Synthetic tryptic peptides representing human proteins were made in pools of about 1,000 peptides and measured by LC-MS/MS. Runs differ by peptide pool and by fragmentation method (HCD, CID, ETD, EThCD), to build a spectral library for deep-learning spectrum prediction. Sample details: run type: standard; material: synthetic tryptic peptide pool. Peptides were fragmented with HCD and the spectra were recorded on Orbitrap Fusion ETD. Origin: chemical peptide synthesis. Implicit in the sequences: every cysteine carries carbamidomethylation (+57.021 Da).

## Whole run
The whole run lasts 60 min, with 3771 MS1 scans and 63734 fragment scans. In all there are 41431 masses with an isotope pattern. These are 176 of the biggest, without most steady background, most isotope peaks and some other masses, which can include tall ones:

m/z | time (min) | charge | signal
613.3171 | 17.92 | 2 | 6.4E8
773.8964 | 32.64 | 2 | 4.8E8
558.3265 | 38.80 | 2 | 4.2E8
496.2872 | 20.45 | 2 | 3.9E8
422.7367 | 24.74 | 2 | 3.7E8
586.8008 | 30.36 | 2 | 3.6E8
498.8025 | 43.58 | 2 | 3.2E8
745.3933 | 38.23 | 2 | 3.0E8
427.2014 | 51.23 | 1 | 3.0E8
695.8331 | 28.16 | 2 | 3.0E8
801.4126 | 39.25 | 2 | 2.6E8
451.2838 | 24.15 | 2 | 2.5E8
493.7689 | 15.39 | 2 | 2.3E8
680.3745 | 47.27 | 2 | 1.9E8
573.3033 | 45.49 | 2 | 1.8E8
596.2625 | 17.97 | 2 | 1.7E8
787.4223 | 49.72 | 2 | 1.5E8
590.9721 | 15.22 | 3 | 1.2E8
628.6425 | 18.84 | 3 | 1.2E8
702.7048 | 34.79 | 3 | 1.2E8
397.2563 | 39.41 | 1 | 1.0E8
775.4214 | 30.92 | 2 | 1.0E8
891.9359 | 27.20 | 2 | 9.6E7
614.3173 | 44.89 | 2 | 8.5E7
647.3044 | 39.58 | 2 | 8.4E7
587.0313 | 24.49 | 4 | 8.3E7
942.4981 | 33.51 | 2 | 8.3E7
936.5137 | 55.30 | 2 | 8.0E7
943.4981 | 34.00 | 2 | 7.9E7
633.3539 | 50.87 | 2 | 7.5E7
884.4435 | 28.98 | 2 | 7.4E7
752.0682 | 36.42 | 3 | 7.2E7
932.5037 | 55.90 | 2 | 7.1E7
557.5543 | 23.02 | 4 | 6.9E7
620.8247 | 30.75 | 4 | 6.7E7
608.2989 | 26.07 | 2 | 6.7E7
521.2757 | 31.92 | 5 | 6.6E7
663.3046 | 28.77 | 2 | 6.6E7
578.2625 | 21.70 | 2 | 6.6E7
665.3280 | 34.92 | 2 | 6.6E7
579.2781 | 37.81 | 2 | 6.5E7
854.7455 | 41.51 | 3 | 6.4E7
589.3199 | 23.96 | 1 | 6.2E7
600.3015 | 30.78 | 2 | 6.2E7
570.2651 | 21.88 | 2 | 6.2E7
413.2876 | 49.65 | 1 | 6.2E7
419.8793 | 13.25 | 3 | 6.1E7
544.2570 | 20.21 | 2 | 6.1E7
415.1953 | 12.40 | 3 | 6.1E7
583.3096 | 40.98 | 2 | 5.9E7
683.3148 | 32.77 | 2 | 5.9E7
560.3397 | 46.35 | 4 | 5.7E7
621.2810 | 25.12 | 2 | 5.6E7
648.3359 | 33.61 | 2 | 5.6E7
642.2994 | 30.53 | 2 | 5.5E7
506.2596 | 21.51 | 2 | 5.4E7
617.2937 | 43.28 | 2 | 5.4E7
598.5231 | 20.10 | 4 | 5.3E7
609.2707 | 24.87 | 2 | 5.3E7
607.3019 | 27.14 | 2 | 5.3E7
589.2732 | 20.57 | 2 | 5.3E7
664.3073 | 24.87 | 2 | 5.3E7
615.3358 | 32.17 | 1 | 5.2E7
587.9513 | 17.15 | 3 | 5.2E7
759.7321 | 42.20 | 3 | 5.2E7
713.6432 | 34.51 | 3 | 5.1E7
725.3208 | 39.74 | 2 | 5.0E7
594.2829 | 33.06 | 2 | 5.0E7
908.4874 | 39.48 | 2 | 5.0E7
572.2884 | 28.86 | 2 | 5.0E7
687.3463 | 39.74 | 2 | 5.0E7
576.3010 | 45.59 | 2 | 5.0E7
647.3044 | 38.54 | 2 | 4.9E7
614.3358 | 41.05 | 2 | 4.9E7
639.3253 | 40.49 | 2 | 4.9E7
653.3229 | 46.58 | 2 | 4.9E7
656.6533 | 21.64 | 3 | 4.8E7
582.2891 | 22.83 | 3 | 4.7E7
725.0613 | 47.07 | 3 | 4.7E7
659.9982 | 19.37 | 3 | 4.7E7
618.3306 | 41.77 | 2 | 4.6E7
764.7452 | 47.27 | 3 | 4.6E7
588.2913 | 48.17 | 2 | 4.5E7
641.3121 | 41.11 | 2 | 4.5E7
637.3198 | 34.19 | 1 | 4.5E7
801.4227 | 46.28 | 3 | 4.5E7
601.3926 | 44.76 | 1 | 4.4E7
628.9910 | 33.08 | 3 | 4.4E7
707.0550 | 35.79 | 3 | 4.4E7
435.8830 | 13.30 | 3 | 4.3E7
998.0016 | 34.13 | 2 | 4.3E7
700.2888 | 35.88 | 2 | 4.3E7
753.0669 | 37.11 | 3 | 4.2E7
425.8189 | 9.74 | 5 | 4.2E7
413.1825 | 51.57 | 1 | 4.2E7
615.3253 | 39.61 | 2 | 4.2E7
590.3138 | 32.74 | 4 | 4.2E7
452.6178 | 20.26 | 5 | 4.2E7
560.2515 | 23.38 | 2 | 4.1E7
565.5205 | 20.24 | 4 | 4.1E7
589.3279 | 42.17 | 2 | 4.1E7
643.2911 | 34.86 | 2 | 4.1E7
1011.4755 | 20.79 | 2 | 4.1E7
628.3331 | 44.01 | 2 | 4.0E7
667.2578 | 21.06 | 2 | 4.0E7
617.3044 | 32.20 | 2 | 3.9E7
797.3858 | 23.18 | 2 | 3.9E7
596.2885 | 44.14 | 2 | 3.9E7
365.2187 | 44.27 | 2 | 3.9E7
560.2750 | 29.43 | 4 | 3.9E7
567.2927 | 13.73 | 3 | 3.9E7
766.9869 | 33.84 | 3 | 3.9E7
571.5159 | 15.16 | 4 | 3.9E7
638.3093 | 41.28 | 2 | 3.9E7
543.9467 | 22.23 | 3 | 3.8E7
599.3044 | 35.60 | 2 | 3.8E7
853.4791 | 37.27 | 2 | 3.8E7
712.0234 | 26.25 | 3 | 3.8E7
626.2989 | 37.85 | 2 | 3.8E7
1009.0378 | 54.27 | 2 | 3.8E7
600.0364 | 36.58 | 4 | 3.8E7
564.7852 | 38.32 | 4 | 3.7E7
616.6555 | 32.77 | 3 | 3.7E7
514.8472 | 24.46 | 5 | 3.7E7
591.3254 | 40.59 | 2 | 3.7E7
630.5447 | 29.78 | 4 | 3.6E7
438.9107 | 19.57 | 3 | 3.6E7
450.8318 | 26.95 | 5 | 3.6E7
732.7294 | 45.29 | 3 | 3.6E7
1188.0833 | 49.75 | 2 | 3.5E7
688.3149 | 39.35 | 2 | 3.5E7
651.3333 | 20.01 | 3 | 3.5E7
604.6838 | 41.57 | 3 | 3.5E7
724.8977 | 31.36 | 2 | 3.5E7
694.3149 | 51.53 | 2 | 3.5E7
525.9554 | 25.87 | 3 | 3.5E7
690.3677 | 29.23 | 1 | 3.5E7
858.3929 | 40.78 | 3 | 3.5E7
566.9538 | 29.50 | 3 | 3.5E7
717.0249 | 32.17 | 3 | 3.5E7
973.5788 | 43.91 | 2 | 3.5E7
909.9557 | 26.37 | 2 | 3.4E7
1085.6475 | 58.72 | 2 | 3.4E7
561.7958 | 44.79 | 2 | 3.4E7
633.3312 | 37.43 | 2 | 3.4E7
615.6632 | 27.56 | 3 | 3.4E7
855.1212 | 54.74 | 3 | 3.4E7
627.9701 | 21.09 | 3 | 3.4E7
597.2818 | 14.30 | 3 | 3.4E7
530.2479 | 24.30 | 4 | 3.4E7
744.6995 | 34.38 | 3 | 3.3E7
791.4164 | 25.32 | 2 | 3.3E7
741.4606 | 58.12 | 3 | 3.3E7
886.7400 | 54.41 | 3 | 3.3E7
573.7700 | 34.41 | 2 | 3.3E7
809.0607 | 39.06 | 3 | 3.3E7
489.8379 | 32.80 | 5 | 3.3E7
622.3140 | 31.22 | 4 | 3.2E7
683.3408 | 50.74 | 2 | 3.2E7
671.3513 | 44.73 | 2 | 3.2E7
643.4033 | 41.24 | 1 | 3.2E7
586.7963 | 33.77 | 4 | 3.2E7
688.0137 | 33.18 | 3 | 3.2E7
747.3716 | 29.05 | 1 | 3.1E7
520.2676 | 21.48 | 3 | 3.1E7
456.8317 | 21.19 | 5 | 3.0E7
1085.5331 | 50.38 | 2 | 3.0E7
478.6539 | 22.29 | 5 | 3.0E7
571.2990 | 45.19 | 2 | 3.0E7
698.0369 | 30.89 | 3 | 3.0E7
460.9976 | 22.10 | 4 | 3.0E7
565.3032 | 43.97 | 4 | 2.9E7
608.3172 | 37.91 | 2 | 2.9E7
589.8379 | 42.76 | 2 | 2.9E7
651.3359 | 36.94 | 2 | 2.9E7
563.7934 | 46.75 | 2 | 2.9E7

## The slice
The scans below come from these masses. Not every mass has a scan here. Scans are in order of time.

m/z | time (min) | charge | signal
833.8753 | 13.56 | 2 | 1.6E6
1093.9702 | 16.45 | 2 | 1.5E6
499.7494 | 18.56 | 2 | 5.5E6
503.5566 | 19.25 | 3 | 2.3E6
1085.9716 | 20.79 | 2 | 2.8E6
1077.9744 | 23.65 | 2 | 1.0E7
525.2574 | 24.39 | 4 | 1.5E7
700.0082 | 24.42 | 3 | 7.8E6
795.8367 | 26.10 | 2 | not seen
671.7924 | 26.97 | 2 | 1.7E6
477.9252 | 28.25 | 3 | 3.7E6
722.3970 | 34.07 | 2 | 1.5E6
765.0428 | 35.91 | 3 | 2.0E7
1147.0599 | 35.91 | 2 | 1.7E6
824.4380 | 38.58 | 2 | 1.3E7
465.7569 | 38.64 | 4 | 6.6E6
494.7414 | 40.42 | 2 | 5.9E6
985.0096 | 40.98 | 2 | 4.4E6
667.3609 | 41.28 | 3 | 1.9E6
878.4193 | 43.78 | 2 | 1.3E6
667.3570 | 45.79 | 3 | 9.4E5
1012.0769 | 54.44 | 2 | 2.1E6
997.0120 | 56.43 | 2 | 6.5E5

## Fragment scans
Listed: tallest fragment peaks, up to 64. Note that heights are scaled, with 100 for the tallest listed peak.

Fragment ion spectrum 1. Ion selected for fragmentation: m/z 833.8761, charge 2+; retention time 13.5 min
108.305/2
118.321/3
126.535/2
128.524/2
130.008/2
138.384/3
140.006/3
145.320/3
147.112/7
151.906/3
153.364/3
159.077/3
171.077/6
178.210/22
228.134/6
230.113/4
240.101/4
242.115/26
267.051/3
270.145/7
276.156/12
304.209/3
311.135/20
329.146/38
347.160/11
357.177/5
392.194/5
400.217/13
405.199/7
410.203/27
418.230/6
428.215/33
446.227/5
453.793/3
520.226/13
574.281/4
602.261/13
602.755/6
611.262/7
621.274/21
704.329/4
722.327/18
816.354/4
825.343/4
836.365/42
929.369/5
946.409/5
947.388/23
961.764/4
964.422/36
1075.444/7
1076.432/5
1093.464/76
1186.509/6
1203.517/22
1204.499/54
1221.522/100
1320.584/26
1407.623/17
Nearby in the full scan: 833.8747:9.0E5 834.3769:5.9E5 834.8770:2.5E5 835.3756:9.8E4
Possible sequences:
1. ASTSVQEQNTTDEEK (prob. 0.99)
Peaks accounted for:
- 147.112: y1
- 159.077: b2
- 228.134: internal VQ
- 242.115: b3-H2O
- 276.156: y2
- 329.146: b4-H2O
- 347.160: b4
- 357.177: internal VQE
- 405.199: y3
- 418.230: a5
- 428.215: b5-H2O
- 446.227: b5
- 520.226: y4
- 574.281: b6
- 602.261: y10-H2O^2
- 602.755: y10-NH3^2
- 611.262: y10^2
- 621.274: y5
- 704.329: y12^2
- 722.327: y6
- 836.365: y7
- 946.409: y8-H2O
- 947.388: y8-NH3
- 964.422: y8
- 1075.444: y9-H2O
- 1076.432: y9-NH3
- 1093.464: y9
- 1203.517: y10-H2O
- 1204.499: y10-NH3
- 1221.522: y10
- 1320.584: y11
- 1407.623: y12

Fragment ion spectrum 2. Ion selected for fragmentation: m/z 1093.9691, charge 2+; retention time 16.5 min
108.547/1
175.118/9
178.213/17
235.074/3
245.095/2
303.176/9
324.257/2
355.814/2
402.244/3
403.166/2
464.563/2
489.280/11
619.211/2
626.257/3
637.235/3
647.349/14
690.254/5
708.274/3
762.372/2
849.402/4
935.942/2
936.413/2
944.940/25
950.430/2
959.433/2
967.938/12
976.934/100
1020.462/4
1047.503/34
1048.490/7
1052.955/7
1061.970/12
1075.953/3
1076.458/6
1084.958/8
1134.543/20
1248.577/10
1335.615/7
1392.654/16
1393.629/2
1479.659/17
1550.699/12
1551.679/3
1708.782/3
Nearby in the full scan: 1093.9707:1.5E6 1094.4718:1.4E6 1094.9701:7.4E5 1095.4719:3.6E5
Possible sequences:
1. M(ox)SPM(ox)GTASGSNSPTSDSASVQR (prob. 0.99)
Peaks accounted for:
- 175.118: y1
- 235.074: b2
- 245.095: internal PM(ox)
- 303.176: y2
- 402.244: y3
- 403.166: internal PM(ox)GT
- 489.280: y4
- 619.211: b6-H2O
- 637.235: b6
- 647.349: y6
- 690.254: b7-H2O
- 708.274: b7
- 762.372: y7
- 849.402: y8
- 944.940: y20-CH4SO^2
- 967.938: y20-H2O^2
- 976.934: y20^2
- 1020.462: y21^2
- 1047.503: y10
- 1048.490: y10 iso1
- 1061.970: p-CH4SO^2
- 1084.958: p-H2O^2
- 1134.543: y11
- 1248.577: y12
- 1335.615: y13
- 1392.654: y14
- 1479.659: y15
- 1550.699: y16
- 1551.679: y16 iso1
- 1708.782: y18

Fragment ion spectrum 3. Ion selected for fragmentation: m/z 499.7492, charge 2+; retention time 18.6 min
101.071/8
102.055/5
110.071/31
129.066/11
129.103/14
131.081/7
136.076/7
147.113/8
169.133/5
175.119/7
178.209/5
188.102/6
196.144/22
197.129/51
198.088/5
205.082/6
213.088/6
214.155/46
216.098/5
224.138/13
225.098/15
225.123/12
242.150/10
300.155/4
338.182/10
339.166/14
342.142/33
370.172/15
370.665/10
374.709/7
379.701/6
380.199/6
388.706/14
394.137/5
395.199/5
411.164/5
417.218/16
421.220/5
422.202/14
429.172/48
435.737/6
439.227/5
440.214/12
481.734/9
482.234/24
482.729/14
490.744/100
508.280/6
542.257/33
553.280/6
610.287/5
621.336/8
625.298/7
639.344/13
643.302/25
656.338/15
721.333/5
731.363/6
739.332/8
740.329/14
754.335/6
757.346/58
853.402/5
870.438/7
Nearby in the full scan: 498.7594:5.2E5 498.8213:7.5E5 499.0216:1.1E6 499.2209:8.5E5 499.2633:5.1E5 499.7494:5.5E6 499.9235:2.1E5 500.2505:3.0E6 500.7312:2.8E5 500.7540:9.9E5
Possible sequences:
1. QINTLSHGE (prob. 0.99)
Peaks accounted for:
- 101.071: a1
- 102.055: imm(E)
- 110.071: imm(H)
- 188.102: internal NT-CO
- 198.088: internal NT-H2O
- 205.082: y2
- 214.155: a2
- 216.098: internal NT
- 224.138: b2-H2O
- 225.098: internal SH
- 225.123: b2-NH3
- 242.150: b2
- 338.182: b3-H2O
- 339.166: b3-NH3
- 342.142: y3
- 370.172: y7-H2O^2
- 370.665: y7-NH3^2
- 388.706: b7-H2O^2
- 395.199: internal LSHG
- 411.164: y4-H2O
- 417.218: b8-H2O^2
- 429.172: y4
- 439.227: b4-H2O
- 440.214: b4-NH3
- 490.744: p-H2O^2
- 542.257: y5
- 625.298: y6-H2O
- 639.344: b6-H2O
- 643.302: y6
- 739.332: y7-H2O
- 740.329: y7-NH3
- 757.346: y7
- 853.402: y8-NH3
- 870.438: y8

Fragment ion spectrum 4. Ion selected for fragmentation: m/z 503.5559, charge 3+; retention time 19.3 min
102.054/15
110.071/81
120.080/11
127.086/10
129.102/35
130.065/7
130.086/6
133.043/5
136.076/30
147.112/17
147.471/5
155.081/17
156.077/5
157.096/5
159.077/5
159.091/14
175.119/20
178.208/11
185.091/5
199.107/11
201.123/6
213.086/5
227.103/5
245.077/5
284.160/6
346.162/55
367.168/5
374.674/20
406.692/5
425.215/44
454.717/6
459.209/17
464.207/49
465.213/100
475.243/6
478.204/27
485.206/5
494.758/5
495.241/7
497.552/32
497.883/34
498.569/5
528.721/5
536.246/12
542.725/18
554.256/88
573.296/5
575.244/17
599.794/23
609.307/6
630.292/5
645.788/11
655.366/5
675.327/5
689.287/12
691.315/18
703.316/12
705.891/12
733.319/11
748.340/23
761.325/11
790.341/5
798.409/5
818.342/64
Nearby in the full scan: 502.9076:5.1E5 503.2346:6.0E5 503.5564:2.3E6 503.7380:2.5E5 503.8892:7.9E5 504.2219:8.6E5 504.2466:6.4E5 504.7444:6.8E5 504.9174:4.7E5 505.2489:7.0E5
Possible sequences:
1. DSRESWGHESYR (prob. 0.99)
Peaks accounted for:
- 102.054: imm(E)
- 110.071: imm(H)
- 136.076: imm(Y)
- 159.091: imm(W)
- 175.119: y1
- 346.162: y5^2
- 374.674: y6^2
- 425.215: y3
- 465.213: y11^3
- 478.204: b8^2
- 497.552: p-H2O^3
- 497.883: p-NH3^3
- 536.246: y4-H2O
- 542.725: b9^2
- 554.256: y4
- 575.244: b5
- 691.315: y5
- 733.319: a6
- 748.340: y6
- 761.325: b6
- 790.341: a7
- 818.342: b7

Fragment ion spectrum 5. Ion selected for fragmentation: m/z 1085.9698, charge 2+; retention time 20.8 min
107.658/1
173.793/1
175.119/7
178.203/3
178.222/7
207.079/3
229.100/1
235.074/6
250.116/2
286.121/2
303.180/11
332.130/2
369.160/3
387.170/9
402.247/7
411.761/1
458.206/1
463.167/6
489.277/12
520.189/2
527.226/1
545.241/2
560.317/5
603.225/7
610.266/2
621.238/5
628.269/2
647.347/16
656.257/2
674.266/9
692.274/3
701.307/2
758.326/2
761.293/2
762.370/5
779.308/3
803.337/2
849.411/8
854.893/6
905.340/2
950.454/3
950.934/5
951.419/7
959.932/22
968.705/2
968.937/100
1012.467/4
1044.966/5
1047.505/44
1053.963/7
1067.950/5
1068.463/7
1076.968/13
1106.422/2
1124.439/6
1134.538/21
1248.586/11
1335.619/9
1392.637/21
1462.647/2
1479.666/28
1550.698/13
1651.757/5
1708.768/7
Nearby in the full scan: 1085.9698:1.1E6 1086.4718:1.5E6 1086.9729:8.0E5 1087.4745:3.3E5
Against scan 2, this peptide measures about 16.00 Da lighter. Shared peaks include that scan's y10, y11, y12, y13, y14, y15, y16 and y18. Shifted by that mass, divided by the ion's charge: that scan's b6 to 621.238, b7 to 692.274, y20^2 to 968.937, y21^2 to 1012.467.
Possible sequences:
1. M(ox)SPMGTASGSNSPTSDSASVQR (prob. 0.99)
Peaks accounted for:
- 175.119: y1
- 207.079: a2
- 229.100: internal PM
- 235.074: b2
- 286.121: internal PMG
- 303.180: y2
- 332.130: b3
- 387.170: internal PMGT
- 402.247: y3
- 458.206: internal PMGTA
- 463.167: b4
- 489.277: y4
- 520.189: b5
- 545.241: internal PMGTAS
- 560.317: y5
- 603.225: b6-H2O
- 621.238: b6
- 628.269: b7-CH4SO
- 647.347: y6
- 674.266: b7-H2O
- 692.274: b7
- 761.293: b8-H2O
- 762.370: y7
- 779.308: b8
- 849.411: y8
- 854.893: y18^2
- 905.340: b10-H2O
- 950.454: y9
- 959.932: y20-H2O^2
- 968.937: y20^2
- 1012.467: y21^2
- 1047.505: y10
- 1053.963: p-CH4SO^2
- 1076.968: p-H2O^2
- 1106.422: b12-H2O
- 1124.439: b12
- 1134.538: y11
- 1248.586: y12
- 1335.619: y13
- 1392.637: y14
- 1462.647: y15-NH3
- 1479.666: y15
- 1550.698: y16
- 1651.757: y17
- 1708.768: y18

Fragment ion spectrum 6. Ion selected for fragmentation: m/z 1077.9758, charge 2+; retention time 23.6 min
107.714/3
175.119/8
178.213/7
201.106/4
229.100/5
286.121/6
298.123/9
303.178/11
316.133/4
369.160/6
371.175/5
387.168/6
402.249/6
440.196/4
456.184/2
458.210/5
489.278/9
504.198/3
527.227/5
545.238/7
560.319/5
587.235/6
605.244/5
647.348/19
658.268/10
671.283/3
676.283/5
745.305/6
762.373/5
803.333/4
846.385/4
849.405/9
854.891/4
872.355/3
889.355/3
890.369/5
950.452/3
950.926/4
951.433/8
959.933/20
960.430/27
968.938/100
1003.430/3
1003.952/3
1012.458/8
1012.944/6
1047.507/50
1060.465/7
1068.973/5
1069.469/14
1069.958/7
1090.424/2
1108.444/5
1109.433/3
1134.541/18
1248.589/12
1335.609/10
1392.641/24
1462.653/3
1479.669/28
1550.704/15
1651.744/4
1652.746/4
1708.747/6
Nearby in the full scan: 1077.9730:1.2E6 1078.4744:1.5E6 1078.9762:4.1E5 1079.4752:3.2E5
Compared with scan 5, this peptide measures about 15.99 Da lighter. Shared peaks include that scan's y13, y14, y15, y16, y17, y18^2, y20^2 and y21^2. Moved by the same mass: scan 5's b3 to 316.133, b5 to 504.198, b6 to 605.244, b7 to 676.283, b12 to 1108.444.
Possible sequences:
1. MSPMGTASGSNSPTSDSASVQR (prob. 0.99)
Peaks accounted for:
- 175.119: y1
- 201.106: internal PM-CO
- 229.100: internal PM
- 286.121: internal PMG
- 298.123: b3-H2O
- 303.178: y2
- 316.133: b3
- 387.168: internal PMGT
- 402.249: y3
- 458.210: internal PMGTA
- 489.278: y4
- 504.198: b5
- 545.238: internal PMGTAS
- 560.319: y5
- 587.235: b6-H2O
- 605.244: b6
- 647.348: y6
- 658.268: b7-H2O
- 676.283: b7
- 745.305: b8-H2O
- 762.373: y7
- 846.385: y18-NH3^2
- 849.405: y8
- 854.891: y18^2
- 889.355: b10-H2O
- 950.452: y9
- 959.933: y20-H2O^2
- 960.430: y20-NH3^2
- 968.938: y20^2
- 1003.952: y21-NH3^2
- 1012.458: y21^2
- 1012.944: y21^2 iso1
- 1047.507: y10
- 1068.973: p-H2O^2
- 1069.469: p-NH3^2
- 1069.958: p-NH3^2 iso1
- 1090.424: b12-H2O
- 1108.444: b12
- 1109.433: b12 iso1
- 1134.541: y11
- 1248.589: y12
- 1335.609: y13
- 1392.641: y14
- 1462.653: y15-NH3
- 1479.669: y15
- 1550.704: y16
- 1651.744: y17
- 1652.746: y17 iso1

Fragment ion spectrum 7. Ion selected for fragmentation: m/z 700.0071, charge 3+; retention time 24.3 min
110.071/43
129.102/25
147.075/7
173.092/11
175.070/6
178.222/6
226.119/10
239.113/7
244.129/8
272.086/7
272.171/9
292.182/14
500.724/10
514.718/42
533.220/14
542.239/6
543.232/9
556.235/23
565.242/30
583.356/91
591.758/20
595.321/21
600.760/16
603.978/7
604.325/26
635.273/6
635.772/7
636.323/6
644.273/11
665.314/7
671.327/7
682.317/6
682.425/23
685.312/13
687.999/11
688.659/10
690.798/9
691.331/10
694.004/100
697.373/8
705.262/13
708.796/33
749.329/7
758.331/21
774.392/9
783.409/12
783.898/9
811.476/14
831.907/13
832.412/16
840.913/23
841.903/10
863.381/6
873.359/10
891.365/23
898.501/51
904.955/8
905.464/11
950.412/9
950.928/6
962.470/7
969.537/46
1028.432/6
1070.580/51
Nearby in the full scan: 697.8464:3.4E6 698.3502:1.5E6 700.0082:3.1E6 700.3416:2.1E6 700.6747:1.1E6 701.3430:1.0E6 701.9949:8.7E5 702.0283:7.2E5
Possible sequences:
1. SSDKDGDSVHTASEVPLTPR (prob. 0.99)
Peaks accounted for:
- 110.071: imm(H)
- 147.075: a2
- 173.092: internal TA
- 175.070: b2
- 239.113: internal HT
- 244.129: internal DK
- 272.086: b3-H2O
- 272.171: y2
- 292.182: y5^2
- 514.718: b10^2
- 533.220: b5
- 556.235: b11-H2O^2
- 565.242: b11^2
- 583.356: y5
- 591.758: b12-H2O^2
- 595.321: y11-H2O^2
- 600.760: b12^2
- 604.325: y11^2
- 635.273: b13-H2O^2
- 635.772: b13-NH3^2
- 644.273: b13^2
- 682.425: y6
- 694.004: p-H2O^3
- 697.373: y13^2
- 705.262: b7
- 708.796: b14^2
- 749.329: b15-H2O^2
- 758.331: b15^2
- 774.392: y15-H2O^2
- 783.409: y15^2
- 783.898: y15^2 iso1
- 811.476: y7
- 831.907: y16-H2O^2
- 832.412: y16-NH3^2
- 840.913: y16^2
- 863.381: a9
- 873.359: b9-H2O
- 891.365: b9
- 898.501: y8
- 904.955: y17^2
- 905.464: y17^2 iso1
- 969.537: y9
- 1028.432: b10
- 1070.580: y10

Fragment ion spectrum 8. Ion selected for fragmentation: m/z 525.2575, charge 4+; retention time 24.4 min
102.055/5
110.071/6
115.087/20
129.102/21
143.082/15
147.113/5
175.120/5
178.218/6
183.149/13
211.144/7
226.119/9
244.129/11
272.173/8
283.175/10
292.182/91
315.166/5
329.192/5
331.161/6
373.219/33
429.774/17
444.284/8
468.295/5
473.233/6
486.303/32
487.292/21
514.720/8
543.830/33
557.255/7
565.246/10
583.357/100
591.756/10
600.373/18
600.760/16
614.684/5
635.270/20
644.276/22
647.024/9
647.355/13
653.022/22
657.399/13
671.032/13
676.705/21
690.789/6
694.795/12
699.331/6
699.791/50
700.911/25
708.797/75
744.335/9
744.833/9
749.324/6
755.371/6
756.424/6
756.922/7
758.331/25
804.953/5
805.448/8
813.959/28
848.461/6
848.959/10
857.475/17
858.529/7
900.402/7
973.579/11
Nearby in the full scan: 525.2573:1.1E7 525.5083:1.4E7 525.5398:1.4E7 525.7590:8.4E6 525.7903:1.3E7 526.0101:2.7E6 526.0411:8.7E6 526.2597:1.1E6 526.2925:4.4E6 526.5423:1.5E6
Same neutral mass as scan 7, at another charge and at about the same time. The peaks in common include scan 7's b11^2, b12^2, b13^2, b14^2, b15^2, y2, y5 and y5^2.
Possible sequences:
1. SSDKDGDSVHTASEVPLTPR (prob. 0.99)
Peaks accounted for:
- 102.055: imm(E)
- 110.071: imm(H)
- 175.120: y1
- 183.149: internal PL-CO
- 211.144: internal PL
- 244.129: internal DK
- 272.173: y2
- 283.175: y5-H2O^2
- 292.182: y5^2
- 331.161: internal SDK
- 373.219: y3
- 468.295: y4-H2O
- 486.303: y4
- 514.720: b10^2
- 565.246: b11^2
- 583.357: y5
- 591.756: b12-H2O^2
- 600.760: b12^2
- 635.270: b13-H2O^2
- 644.276: b13^2
- 699.791: b14-H2O^2
- 708.797: b14^2
- 749.324: b15-H2O^2
- 758.331: b15^2

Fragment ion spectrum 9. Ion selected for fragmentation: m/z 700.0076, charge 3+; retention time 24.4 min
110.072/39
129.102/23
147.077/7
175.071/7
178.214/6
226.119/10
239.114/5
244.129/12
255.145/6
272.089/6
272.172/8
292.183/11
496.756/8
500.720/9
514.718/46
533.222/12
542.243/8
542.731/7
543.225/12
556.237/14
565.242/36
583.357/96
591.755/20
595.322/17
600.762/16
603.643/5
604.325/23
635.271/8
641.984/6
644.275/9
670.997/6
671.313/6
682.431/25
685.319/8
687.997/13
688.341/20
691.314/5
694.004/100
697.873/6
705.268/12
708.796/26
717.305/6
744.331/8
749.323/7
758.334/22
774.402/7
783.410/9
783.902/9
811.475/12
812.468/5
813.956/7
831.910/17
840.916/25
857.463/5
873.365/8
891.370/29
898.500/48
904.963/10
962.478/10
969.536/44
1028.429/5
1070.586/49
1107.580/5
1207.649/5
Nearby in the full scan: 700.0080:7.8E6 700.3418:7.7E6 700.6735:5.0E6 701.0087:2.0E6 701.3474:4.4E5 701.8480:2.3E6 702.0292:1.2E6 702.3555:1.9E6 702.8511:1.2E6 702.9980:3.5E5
The same neutral mass as scan 8, at another charge and at about the same time. Shared peaks include that scan's b11^2, b12^2, b13^2, b14^2, b15^2, y2, y5 and y5^2.
Possible sequences:
1. SSDKDGDSVHTASEVPLTPR (prob. 0.99)
Peaks accounted for:
- 110.072: imm(H)
- 147.077: a2
- 175.071: b2
- 239.114: internal HT
- 244.129: internal DK
- 255.145: y2-NH3
- 272.089: b3-H2O
- 272.172: y2
- 292.183: y5^2
- 514.718: b10^2
- 533.222: b5
- 556.237: b11-H2O^2
- 565.242: b11^2
- 583.357: y5
- 591.755: b12-H2O^2
- 595.322: y11-H2O^2
- 600.762: b12^2
- 603.643: y17^3
- 604.325: y11^2
- 635.271: b13-H2O^2
- 641.984: y18^3
- 644.275: b13^2
- 670.997: y19^3
- 682.431: y6
- 694.004: p-H2O^3
- 705.268: b7
- 708.796: b14^2
- 749.323: b15-H2O^2
- 758.334: b15^2
- 774.402: y15-H2O^2
- 783.410: y15^2
- 783.902: y15^2 iso1
- 811.475: y7
- 812.468: y7 iso1
- 831.910: y16-H2O^2
- 840.916: y16^2
- 873.365: b9-H2O
- 891.370: b9
- 898.500: y8
- 904.963: y17^2
- 969.536: y9
- 1028.429: b10
- 1070.586: y10
- 1207.649: y11

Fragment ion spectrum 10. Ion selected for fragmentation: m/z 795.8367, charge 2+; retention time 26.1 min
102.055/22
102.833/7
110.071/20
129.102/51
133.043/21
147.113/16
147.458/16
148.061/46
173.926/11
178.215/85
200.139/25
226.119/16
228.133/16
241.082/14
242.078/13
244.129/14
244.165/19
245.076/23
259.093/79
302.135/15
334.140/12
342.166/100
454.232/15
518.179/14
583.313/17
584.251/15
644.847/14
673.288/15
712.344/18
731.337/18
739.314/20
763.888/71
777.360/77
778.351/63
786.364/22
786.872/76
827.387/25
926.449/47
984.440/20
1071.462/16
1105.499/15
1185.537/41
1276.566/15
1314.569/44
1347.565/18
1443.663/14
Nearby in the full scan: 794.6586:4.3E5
Possible sequences:
1. DKPEIEDVGSDEEE (prob. 0.99)
Peaks accounted for:
- 102.055: imm(E)
- 148.061: y1
- 226.119: b2-H2O
- 244.129: b2
- 259.093: y2-H2O
- 583.313: b5
- 584.251: b11-H2O^2
- 712.344: b6
- 827.387: b7
- 926.449: b8
- 1185.537: b11
- 1314.569: b12
- 1347.565: y12

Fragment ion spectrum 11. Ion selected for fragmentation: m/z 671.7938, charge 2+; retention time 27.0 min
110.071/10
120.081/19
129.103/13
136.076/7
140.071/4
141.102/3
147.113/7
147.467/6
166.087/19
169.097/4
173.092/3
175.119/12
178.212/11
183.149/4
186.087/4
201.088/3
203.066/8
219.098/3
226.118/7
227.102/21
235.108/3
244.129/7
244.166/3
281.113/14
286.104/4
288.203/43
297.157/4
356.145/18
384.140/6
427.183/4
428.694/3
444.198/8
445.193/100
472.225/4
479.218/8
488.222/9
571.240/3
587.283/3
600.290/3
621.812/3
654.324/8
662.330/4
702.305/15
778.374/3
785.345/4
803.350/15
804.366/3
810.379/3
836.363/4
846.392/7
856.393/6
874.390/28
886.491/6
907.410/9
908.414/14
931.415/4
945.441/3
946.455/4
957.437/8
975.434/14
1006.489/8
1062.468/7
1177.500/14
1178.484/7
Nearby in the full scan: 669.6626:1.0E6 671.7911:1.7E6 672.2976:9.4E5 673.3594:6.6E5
Possible sequences:
1. RISDDDTATSDF (prob. 0.99)
Peaks accounted for:
- 120.081: imm(F)
- 166.087: y1
- 281.113: y2
- 428.694: b8-H2O^2
- 479.218: b9-H2O^2
- 488.222: b9^2
- 587.283: b5
- 702.305: b6
- 785.345: b7-H2O
- 803.350: b7
- 804.366: b7 iso1
- 846.392: a8
- 874.390: b8
- 957.437: b9-H2O
- 975.434: b9
- 1062.468: b10
- 1177.500: b11
- 1178.484: b11 iso1

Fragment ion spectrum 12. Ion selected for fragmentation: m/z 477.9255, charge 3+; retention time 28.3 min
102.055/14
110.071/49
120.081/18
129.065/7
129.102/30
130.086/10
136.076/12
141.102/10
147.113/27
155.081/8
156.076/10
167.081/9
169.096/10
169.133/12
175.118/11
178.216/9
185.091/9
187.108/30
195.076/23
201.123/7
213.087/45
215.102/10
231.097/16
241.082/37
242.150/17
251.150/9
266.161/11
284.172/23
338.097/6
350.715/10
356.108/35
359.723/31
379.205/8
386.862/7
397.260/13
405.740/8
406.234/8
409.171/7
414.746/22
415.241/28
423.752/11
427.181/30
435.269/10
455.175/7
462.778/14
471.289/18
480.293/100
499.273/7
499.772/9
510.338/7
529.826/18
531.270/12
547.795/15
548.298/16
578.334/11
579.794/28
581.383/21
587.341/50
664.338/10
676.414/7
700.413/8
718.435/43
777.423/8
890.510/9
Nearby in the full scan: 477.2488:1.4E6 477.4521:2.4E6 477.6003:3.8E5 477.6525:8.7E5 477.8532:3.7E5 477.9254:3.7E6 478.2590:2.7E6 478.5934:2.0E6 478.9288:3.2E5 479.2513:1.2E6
Possible sequences:
1. EEDVLQHAIIHK (prob. 0.99)
Peaks accounted for:
- 102.055: a1
- 110.071: imm(H)
- 129.102: y1-H2O
- 130.086: y1-NH3
- 147.113: y1
- 187.108: internal DV-CO
- 215.102: internal DV
- 231.097: a2
- 241.082: b2-H2O
- 242.150: internal LQ
- 251.150: internal IH
- 266.161: y2-H2O
- 284.172: y2
- 356.108: b3-H2O
- 359.723: y6^2
- 379.205: internal LQH
- 397.260: y3
- 415.241: y7-NH3^2
- 423.752: y7^2
- 435.269: internal HAII
- 455.175: b4-H2O
- 480.293: y8^2
- 510.338: y4
- 529.826: y9^2
- 578.334: y10-H2O^2
- 581.383: y5
- 587.341: y10^2
- 718.435: y6

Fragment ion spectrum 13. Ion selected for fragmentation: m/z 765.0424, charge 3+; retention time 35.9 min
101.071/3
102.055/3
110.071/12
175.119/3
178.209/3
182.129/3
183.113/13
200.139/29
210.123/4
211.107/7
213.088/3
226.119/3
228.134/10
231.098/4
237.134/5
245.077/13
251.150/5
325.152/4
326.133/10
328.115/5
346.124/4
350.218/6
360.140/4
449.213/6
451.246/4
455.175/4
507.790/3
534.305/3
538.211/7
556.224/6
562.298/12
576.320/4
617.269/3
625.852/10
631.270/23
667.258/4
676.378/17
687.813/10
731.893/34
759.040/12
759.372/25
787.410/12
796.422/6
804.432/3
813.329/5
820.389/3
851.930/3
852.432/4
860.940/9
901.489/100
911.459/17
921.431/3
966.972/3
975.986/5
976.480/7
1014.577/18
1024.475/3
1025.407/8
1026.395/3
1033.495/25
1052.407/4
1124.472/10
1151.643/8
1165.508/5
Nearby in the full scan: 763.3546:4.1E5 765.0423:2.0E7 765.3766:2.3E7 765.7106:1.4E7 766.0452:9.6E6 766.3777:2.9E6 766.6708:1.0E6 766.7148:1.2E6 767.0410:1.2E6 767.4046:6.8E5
Possible sequences:
1. QVDETEEPDVHLPQPYAVAR (prob. 0.99)
Peaks accounted for:
- 101.071: a1
- 102.055: imm(E)
- 110.071: imm(H)
- 175.119: y1
- 200.139: a2
- 210.123: b2-H2O
- 211.107: b2-NH3
- 213.088: internal PD
- 226.119: internal PQ
- 228.134: b2
- 231.098: internal ET
- 237.134: internal VH
- 245.077: internal DE
- 251.150: internal HL
- 325.152: b3-H2O
- 326.133: b3-NH3
- 328.115: internal DET-H2O
- 346.124: internal DET
- 350.218: internal VHL
- 360.140: internal ETE
- 449.213: internal PDVH
- 451.246: y8^2
- 455.175: b4-NH3
- 507.790: y9^2
- 556.224: b5-NH3
- 562.298: y5-NH3
- 576.320: y10^2
- 625.852: y11^2
- 631.270: b11-H2O^2
- 676.378: y6
- 687.813: b12-H2O^2
- 731.893: y13^2
- 759.040: p-H2O^3
- 759.372: p-NH3^3
- 787.410: y7-NH3
- 796.422: y14^2
- 804.432: y7
- 813.329: b7-H2O
- 851.930: y15-H2O^2
- 852.432: y15-NH3^2
- 860.940: y15^2
- 901.489: y8
- 911.459: y16^2
- 966.972: y17-H2O^2
- 975.986: y17^2
- 976.480: y17^2 iso1
- 1014.577: y9
- 1024.475: b18^2
- 1025.407: b9-H2O
- 1026.395: b9-NH3
- 1033.495: y18^2
- 1124.472: b10-H2O
- 1151.643: y10

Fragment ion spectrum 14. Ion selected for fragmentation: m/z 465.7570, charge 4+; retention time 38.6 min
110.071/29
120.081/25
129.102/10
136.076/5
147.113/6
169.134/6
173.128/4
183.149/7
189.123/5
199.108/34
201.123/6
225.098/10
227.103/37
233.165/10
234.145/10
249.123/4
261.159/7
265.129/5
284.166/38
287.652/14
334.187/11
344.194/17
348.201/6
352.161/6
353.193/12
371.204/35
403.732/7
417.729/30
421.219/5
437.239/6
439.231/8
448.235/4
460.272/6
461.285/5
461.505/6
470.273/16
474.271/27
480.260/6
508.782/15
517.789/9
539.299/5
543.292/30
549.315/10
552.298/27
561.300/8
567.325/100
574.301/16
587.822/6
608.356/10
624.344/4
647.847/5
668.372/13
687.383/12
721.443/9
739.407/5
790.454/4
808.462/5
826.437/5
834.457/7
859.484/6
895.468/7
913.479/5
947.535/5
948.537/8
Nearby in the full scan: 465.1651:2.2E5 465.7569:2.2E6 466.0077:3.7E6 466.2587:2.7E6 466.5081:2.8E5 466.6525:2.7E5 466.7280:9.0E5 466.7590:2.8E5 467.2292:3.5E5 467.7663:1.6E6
Possible sequences:
1. PEPLHLFLSSATPVHSK (prob. 0.99)
Peaks accounted for:
- 110.071: imm(H)
- 120.081: imm(F)
- 129.102: y1-H2O
- 147.113: y1
- 173.128: internal LS-CO
- 199.108: a2
- 201.123: internal LS
- 225.098: internal HS
- 227.103: b2
- 233.165: internal LF-CO
- 234.145: y2
- 261.159: internal LF
- 284.166: y5^2
- 287.652: b5^2
- 334.187: internal PVH
- 344.194: b6^2
- 348.201: internal PLH
- 353.193: y3-H2O
- 371.204: y3
- 417.729: b7^2
- 421.219: internal PVHS
- 437.239: b4
- 448.235: y9-H2O^2
- 461.285: internal PLHL
- 461.505: p-NH3^4
- 470.273: y4
- 474.271: b8^2
- 508.782: b9-H2O^2
- 517.789: b9^2
- 549.315: y5-H2O
- 552.298: b10-H2O^2
- 561.300: b10^2
- 567.325: y5
- 574.301: b5
- 587.822: b11-H2O^2
- 608.356: internal PLHLF
- 668.372: y6
- 687.383: b6
- 721.443: internal PLHLFL
- 739.407: y7
- 826.437: y8
- 834.457: b7
- 895.468: y9-H2O
- 913.479: y9
- 947.535: b8

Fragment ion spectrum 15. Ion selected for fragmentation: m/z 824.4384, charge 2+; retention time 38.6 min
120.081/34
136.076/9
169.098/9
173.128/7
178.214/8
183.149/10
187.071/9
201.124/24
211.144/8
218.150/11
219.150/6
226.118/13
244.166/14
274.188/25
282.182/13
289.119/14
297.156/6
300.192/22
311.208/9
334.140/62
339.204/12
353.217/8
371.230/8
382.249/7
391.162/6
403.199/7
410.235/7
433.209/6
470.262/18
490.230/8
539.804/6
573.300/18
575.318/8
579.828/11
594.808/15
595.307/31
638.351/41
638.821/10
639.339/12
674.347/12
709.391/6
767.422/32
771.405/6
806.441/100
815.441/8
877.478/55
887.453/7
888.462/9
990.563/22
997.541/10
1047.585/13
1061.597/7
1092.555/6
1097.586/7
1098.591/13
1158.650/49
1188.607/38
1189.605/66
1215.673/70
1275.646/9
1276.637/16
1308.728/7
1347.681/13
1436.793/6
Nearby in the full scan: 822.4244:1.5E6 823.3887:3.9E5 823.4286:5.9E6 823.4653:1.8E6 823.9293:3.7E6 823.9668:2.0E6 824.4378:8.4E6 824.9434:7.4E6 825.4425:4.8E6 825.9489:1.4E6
Possible sequences:
1. DAFVGPALAPAPAPEPK (prob. 0.99)
Peaks accounted for:
- 120.081: imm(F)
- 169.098: internal PA
- 187.071: b2
- 226.118: internal GPA
- 244.166: y2
- 282.182: internal PAL
- 334.140: b3
- 339.204: internal GPAL
- 353.217: internal PALA
- 433.209: b4
- 470.262: y4
- 490.230: b5
- 579.828: y12^2
- 638.351: y6
- 709.391: y7
- 771.405: b8
- 806.441: y8
- 815.441: p-H2O^2
- 877.478: y9
- 990.563: y10
- 1061.597: y11
- 1158.650: y12
- 1215.673: y13

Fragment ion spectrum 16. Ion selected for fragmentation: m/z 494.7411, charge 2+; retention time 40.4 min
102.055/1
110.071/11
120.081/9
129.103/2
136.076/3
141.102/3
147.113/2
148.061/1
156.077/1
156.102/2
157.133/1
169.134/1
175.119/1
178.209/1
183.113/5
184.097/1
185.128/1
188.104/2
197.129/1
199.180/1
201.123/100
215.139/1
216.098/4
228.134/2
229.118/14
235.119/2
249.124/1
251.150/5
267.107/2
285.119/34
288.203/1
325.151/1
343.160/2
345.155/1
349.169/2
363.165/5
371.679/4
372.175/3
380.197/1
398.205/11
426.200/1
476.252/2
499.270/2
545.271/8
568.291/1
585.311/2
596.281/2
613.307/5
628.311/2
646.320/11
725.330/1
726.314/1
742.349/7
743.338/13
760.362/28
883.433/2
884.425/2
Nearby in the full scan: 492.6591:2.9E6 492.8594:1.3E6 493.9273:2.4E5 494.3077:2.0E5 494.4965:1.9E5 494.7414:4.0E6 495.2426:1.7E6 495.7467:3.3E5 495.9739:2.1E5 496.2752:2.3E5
Possible sequences:
1. DLNTFLHE (prob. 0.99)
Peaks accounted for:
- 102.055: imm(E)
- 110.071: imm(H)
- 120.081: imm(F)
- 148.061: y1
- 188.104: internal NT-CO
- 201.123: a2
- 216.098: internal NT
- 228.134: internal LN
- 229.118: b2
- 249.124: internal TF
- 251.150: internal LH
- 267.107: y2-H2O
- 285.119: y2
- 325.151: b3-H2O
- 343.160: b3
- 345.155: internal NTF-H2O
- 363.165: internal NTF
- 371.679: y6-H2O^2
- 372.175: y6-NH3^2
- 380.197: y3-H2O
- 398.205: y3
- 426.200: b4-H2O
- 476.252: internal LNTF
- 499.270: internal TFLH
- 545.271: y4
- 628.311: y5-H2O
- 646.320: y5
- 742.349: y6-H2O
- 743.338: y6-NH3
- 760.362: y6

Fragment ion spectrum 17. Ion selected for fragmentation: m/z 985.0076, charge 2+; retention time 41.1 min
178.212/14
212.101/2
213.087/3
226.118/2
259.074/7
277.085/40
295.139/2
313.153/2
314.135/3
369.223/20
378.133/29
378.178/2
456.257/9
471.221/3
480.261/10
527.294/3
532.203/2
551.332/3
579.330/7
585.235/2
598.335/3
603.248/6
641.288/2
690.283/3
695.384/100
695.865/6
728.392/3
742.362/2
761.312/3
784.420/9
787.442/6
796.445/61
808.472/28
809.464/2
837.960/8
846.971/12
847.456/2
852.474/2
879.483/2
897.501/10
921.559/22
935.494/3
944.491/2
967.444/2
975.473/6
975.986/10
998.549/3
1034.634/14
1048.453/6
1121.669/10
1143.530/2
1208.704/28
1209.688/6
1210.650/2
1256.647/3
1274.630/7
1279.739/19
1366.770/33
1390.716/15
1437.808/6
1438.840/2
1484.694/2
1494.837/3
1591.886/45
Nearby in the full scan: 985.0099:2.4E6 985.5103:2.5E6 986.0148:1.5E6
Possible sequences:
1. M(ox)ETPGASASSLLLPAASRPP (prob. 0.99)
Peaks accounted for:
- 213.087: b2-CH4SO
- 226.118: internal PGA
- 259.074: b2-H2O
- 277.085: b2
- 313.153: internal PGAS
- 314.135: b3-CH4SO
- 369.223: y3
- 378.133: b3
- 456.257: y4
- 471.221: internal PGASAS
- 527.294: y5
- 532.203: b5
- 585.235: b6-H2O
- 598.335: y6
- 603.248: b6
- 690.283: b7
- 695.384: y7
- 761.312: b8
- 787.442: y17-H2O^2
- 796.445: y17^2
- 808.472: y8
- 809.464: y8 iso1
- 837.960: y18-H2O^2
- 846.971: y18^2
- 921.559: y9
- 975.986: p-H2O^2
- 1034.634: y10
- 1048.453: b11
- 1121.669: y11
- 1143.530: b12-H2O
- 1208.704: y12
- 1209.688: y12 iso1
- 1274.630: b13
- 1279.739: y13
- 1366.770: y14
- 1437.808: y15
- 1494.837: y16
- 1591.886: y17

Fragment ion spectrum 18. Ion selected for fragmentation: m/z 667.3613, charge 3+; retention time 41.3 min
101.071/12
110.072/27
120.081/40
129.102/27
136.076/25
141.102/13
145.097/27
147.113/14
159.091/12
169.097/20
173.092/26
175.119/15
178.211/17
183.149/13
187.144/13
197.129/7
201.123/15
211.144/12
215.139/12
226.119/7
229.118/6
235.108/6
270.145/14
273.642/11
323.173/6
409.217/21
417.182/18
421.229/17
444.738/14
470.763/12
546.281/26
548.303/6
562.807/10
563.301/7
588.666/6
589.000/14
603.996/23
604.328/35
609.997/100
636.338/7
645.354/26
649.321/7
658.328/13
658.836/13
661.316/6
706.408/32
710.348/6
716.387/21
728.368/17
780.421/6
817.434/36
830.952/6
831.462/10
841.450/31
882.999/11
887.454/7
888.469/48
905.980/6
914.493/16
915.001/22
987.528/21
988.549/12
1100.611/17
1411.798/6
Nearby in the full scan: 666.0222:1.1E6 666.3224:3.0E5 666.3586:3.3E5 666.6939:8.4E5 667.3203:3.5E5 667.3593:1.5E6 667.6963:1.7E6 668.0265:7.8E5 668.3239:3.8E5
Possible sequences:
1. PATMSTPTILVATAVHAYR (prob. 0.99)
Peaks accounted for:
- 110.072: imm(H)
- 136.076: imm(Y)
- 141.102: a2
- 169.097: b2
- 175.119: y1
- 270.145: b3
- 273.642: y4^2
- 323.173: y5^2
- 409.217: y3
- 417.182: internal MSTP
- 444.738: y8^2
- 546.281: y4
- 645.354: y5
- 706.408: y13^2
- 716.387: y6
- 817.434: y7
- 888.469: y8
- 987.528: y9
- 1100.611: y10
- 1411.798: y13

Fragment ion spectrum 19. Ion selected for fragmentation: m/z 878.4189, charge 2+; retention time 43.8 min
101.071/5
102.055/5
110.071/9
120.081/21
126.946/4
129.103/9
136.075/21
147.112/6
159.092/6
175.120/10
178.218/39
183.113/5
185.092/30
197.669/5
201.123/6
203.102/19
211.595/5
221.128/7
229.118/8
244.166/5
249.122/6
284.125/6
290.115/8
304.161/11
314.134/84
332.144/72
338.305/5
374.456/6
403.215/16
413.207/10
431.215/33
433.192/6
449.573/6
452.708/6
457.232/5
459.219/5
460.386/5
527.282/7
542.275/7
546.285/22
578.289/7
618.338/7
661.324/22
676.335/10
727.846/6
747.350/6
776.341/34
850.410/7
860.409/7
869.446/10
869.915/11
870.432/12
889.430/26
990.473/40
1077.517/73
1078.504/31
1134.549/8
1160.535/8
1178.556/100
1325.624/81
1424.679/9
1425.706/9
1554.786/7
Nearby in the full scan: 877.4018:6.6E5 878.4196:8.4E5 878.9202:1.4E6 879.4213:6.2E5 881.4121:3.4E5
Possible sequences:
1. TTEVFTSTLDDLEER (prob. 0.99)
Peaks accounted for:
- 102.055: imm(E)
- 120.081: imm(F)
- 175.120: y1
- 185.092: b2-H2O
- 201.123: internal EV-CO
- 203.102: b2
- 221.128: internal FT-CO
- 229.118: internal EV
- 249.122: internal FT
- 304.161: y2
- 314.134: b3-H2O
- 332.144: b3
- 403.215: a4
- 413.207: b4-H2O
- 431.215: b4
- 457.232: internal LDDL
- 546.285: y4
- 578.289: b5
- 661.324: y5
- 776.341: y6
- 869.915: p-NH3^2
- 889.430: y7
- 990.473: y8
- 1077.517: y9
- 1078.504: y9 iso1
- 1160.535: y10-H2O
- 1178.556: y10
- 1325.624: y11
- 1424.679: y12
- 1425.706: y12 iso1

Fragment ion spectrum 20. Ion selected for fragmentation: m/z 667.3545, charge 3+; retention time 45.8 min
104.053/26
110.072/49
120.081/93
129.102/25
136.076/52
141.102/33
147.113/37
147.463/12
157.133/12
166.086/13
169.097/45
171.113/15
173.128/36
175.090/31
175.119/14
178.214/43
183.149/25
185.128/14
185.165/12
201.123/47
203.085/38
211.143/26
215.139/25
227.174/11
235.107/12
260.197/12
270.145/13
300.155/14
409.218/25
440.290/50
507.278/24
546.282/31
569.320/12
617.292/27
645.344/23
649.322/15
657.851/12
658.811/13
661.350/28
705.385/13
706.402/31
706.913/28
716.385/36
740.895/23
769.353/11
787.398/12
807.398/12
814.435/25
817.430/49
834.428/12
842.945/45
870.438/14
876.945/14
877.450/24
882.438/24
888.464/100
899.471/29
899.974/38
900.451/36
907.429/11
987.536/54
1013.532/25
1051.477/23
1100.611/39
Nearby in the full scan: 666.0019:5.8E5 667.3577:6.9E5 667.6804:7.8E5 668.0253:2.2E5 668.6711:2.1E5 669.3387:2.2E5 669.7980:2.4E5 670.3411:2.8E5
Same precursor as scan 18, but 5 min later. Recurring here: scan 18's y4, y5, y6, y7, y8, y9, y10 and y13^2.
Possible sequences:
1. PATMSTPTILVATAVHAYR (prob. 0.90)
Peaks accounted for:
- 104.053: imm(M)
- 110.072: imm(H)
- 136.076: imm(Y)
- 141.102: a2
- 169.097: b2
- 171.113: internal VA
- 175.119: y1
- 215.139: internal TI
- 227.174: internal IL
- 235.107: internal AY
- 270.145: b3
- 300.155: internal TPT
- 409.218: y3
- 546.282: y4
- 645.344: y5
- 661.350: p-H2O^3
- 706.402: y13^2
- 706.913: y13^2 iso1
- 716.385: y6
- 769.353: b8-H2O
- 817.430: y7
- 882.438: b9-H2O
- 888.464: y8
- 900.451: b9
- 987.536: y9
- 1013.532: b10
- 1100.611: y10

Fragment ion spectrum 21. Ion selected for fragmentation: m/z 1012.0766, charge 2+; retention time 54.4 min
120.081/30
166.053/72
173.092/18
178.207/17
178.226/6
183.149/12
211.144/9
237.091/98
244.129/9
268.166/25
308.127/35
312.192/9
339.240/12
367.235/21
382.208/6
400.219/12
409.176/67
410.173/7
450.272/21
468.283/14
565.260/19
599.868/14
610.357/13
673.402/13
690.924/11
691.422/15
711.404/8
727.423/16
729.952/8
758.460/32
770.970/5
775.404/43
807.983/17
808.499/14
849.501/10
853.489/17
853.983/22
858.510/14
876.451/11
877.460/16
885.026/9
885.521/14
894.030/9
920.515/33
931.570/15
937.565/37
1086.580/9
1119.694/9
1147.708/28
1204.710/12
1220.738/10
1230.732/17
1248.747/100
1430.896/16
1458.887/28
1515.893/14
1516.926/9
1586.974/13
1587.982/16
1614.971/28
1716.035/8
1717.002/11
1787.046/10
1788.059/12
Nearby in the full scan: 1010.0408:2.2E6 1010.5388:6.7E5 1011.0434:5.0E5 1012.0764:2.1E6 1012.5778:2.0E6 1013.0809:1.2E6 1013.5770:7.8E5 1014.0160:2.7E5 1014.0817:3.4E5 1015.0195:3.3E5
Possible sequences:
1. GLFPGVRPLPITPIGVTAAM(ox) (prob. 0.99)
Peaks accounted for:
- 120.081: imm(F)
- 166.053: y1
- 173.092: y2-CH4SO
- 183.149: internal PL-CO
- 211.144: internal PL
- 237.091: y2
- 244.129: y3-CH4SO
- 268.166: internal PIG
- 308.127: y3
- 312.192: internal PIT
- 367.235: internal PIGV
- 409.176: y4
- 410.173: y4 iso1
- 468.283: internal PIGVT
- 565.260: y6
- 673.402: b13^2
- 711.404: y8-CH4SO
- 727.423: b7
- 729.952: b14^2
- 758.460: b15^2
- 775.404: y8
- 807.983: b16^2
- 849.501: b17-H2O^2
- 853.489: y17^2
- 853.983: y17^2 iso1
- 858.510: b17^2
- 876.451: y9
- 885.026: b18-H2O^2
- 885.521: b18-NH3^2
- 894.030: b18^2
- 937.565: b9
- 1086.580: y11
- 1119.694: a11
- 1147.708: b11
- 1220.738: a12
- 1230.732: b12-H2O
- 1248.747: b12
- 1430.896: a14
- 1458.887: b14
- 1515.893: b15
- 1586.974: a16
- 1587.982: a16 iso1
- 1614.971: b16
- 1716.035: b17
- 1787.046: b18
- 1788.059: b18 iso1

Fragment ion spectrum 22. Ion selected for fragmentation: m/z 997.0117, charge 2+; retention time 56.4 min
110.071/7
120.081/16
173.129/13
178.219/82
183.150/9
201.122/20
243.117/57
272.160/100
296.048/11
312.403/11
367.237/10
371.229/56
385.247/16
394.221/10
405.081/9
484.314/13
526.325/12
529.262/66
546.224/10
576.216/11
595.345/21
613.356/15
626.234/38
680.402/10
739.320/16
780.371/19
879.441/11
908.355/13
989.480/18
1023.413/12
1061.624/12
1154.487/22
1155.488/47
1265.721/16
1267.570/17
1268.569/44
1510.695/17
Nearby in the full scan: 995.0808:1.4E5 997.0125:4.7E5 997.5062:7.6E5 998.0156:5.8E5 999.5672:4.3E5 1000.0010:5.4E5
Possible sequences:
1. SIAVLELICDVHNPGQDL (prob. 0.99)
Peaks accounted for:
- 110.071: imm(H)
- 173.129: a2
- 201.122: b2
- 272.160: b3
- 371.229: b4
- 484.314: b5
- 529.262: y5
- 595.345: b6-H2O
- 613.356: b6
- 780.371: y7
- 879.441: y8
- 1154.487: y10
- 1267.570: y11

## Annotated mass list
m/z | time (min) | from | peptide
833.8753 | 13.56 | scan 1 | ASTSVQEQNTTDEEK
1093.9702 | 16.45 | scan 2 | M(ox)SPM(ox)GTASGSNSPTSDSASVQR
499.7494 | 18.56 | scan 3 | QINTLSHGE
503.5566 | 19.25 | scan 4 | DSRESWGHESYR
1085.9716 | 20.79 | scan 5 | M(ox)SPMGTASGSNSPTSDSASVQR
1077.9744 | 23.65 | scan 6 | MSPMGTASGSNSPTSDSASVQR
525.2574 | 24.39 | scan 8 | SSDKDGDSVHTASEVPLTPR
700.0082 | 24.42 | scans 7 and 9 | SSDKDGDSVHTASEVPLTPR
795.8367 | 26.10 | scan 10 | DKPEIEDVGSDEEE
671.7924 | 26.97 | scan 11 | RISDDDTATSDF
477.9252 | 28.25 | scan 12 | EEDVLQHAIIHK
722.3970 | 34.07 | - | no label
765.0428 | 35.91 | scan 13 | QVDETEEPDVHLPQPYAVAR
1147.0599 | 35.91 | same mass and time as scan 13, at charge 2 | QVDETEEPDVHLPQPYAVAR
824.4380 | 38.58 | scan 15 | DAFVGPALAPAPAPEPK
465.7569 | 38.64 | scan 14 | PEPLHLFLSSATPVHSK
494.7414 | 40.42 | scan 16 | DLNTFLHE
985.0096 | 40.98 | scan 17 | M(ox)ETPGASASSLLLPAASRPP
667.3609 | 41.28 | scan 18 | PATMSTPTILVATAVHAYR
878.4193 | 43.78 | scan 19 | TTEVFTSTLDDLEER
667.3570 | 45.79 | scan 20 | PATMSTPTILVATAVHAYR
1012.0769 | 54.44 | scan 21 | GLFPGVRPLPITPIGVTAAM(ox)
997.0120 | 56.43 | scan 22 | SIAVLELICDVHNPGQDL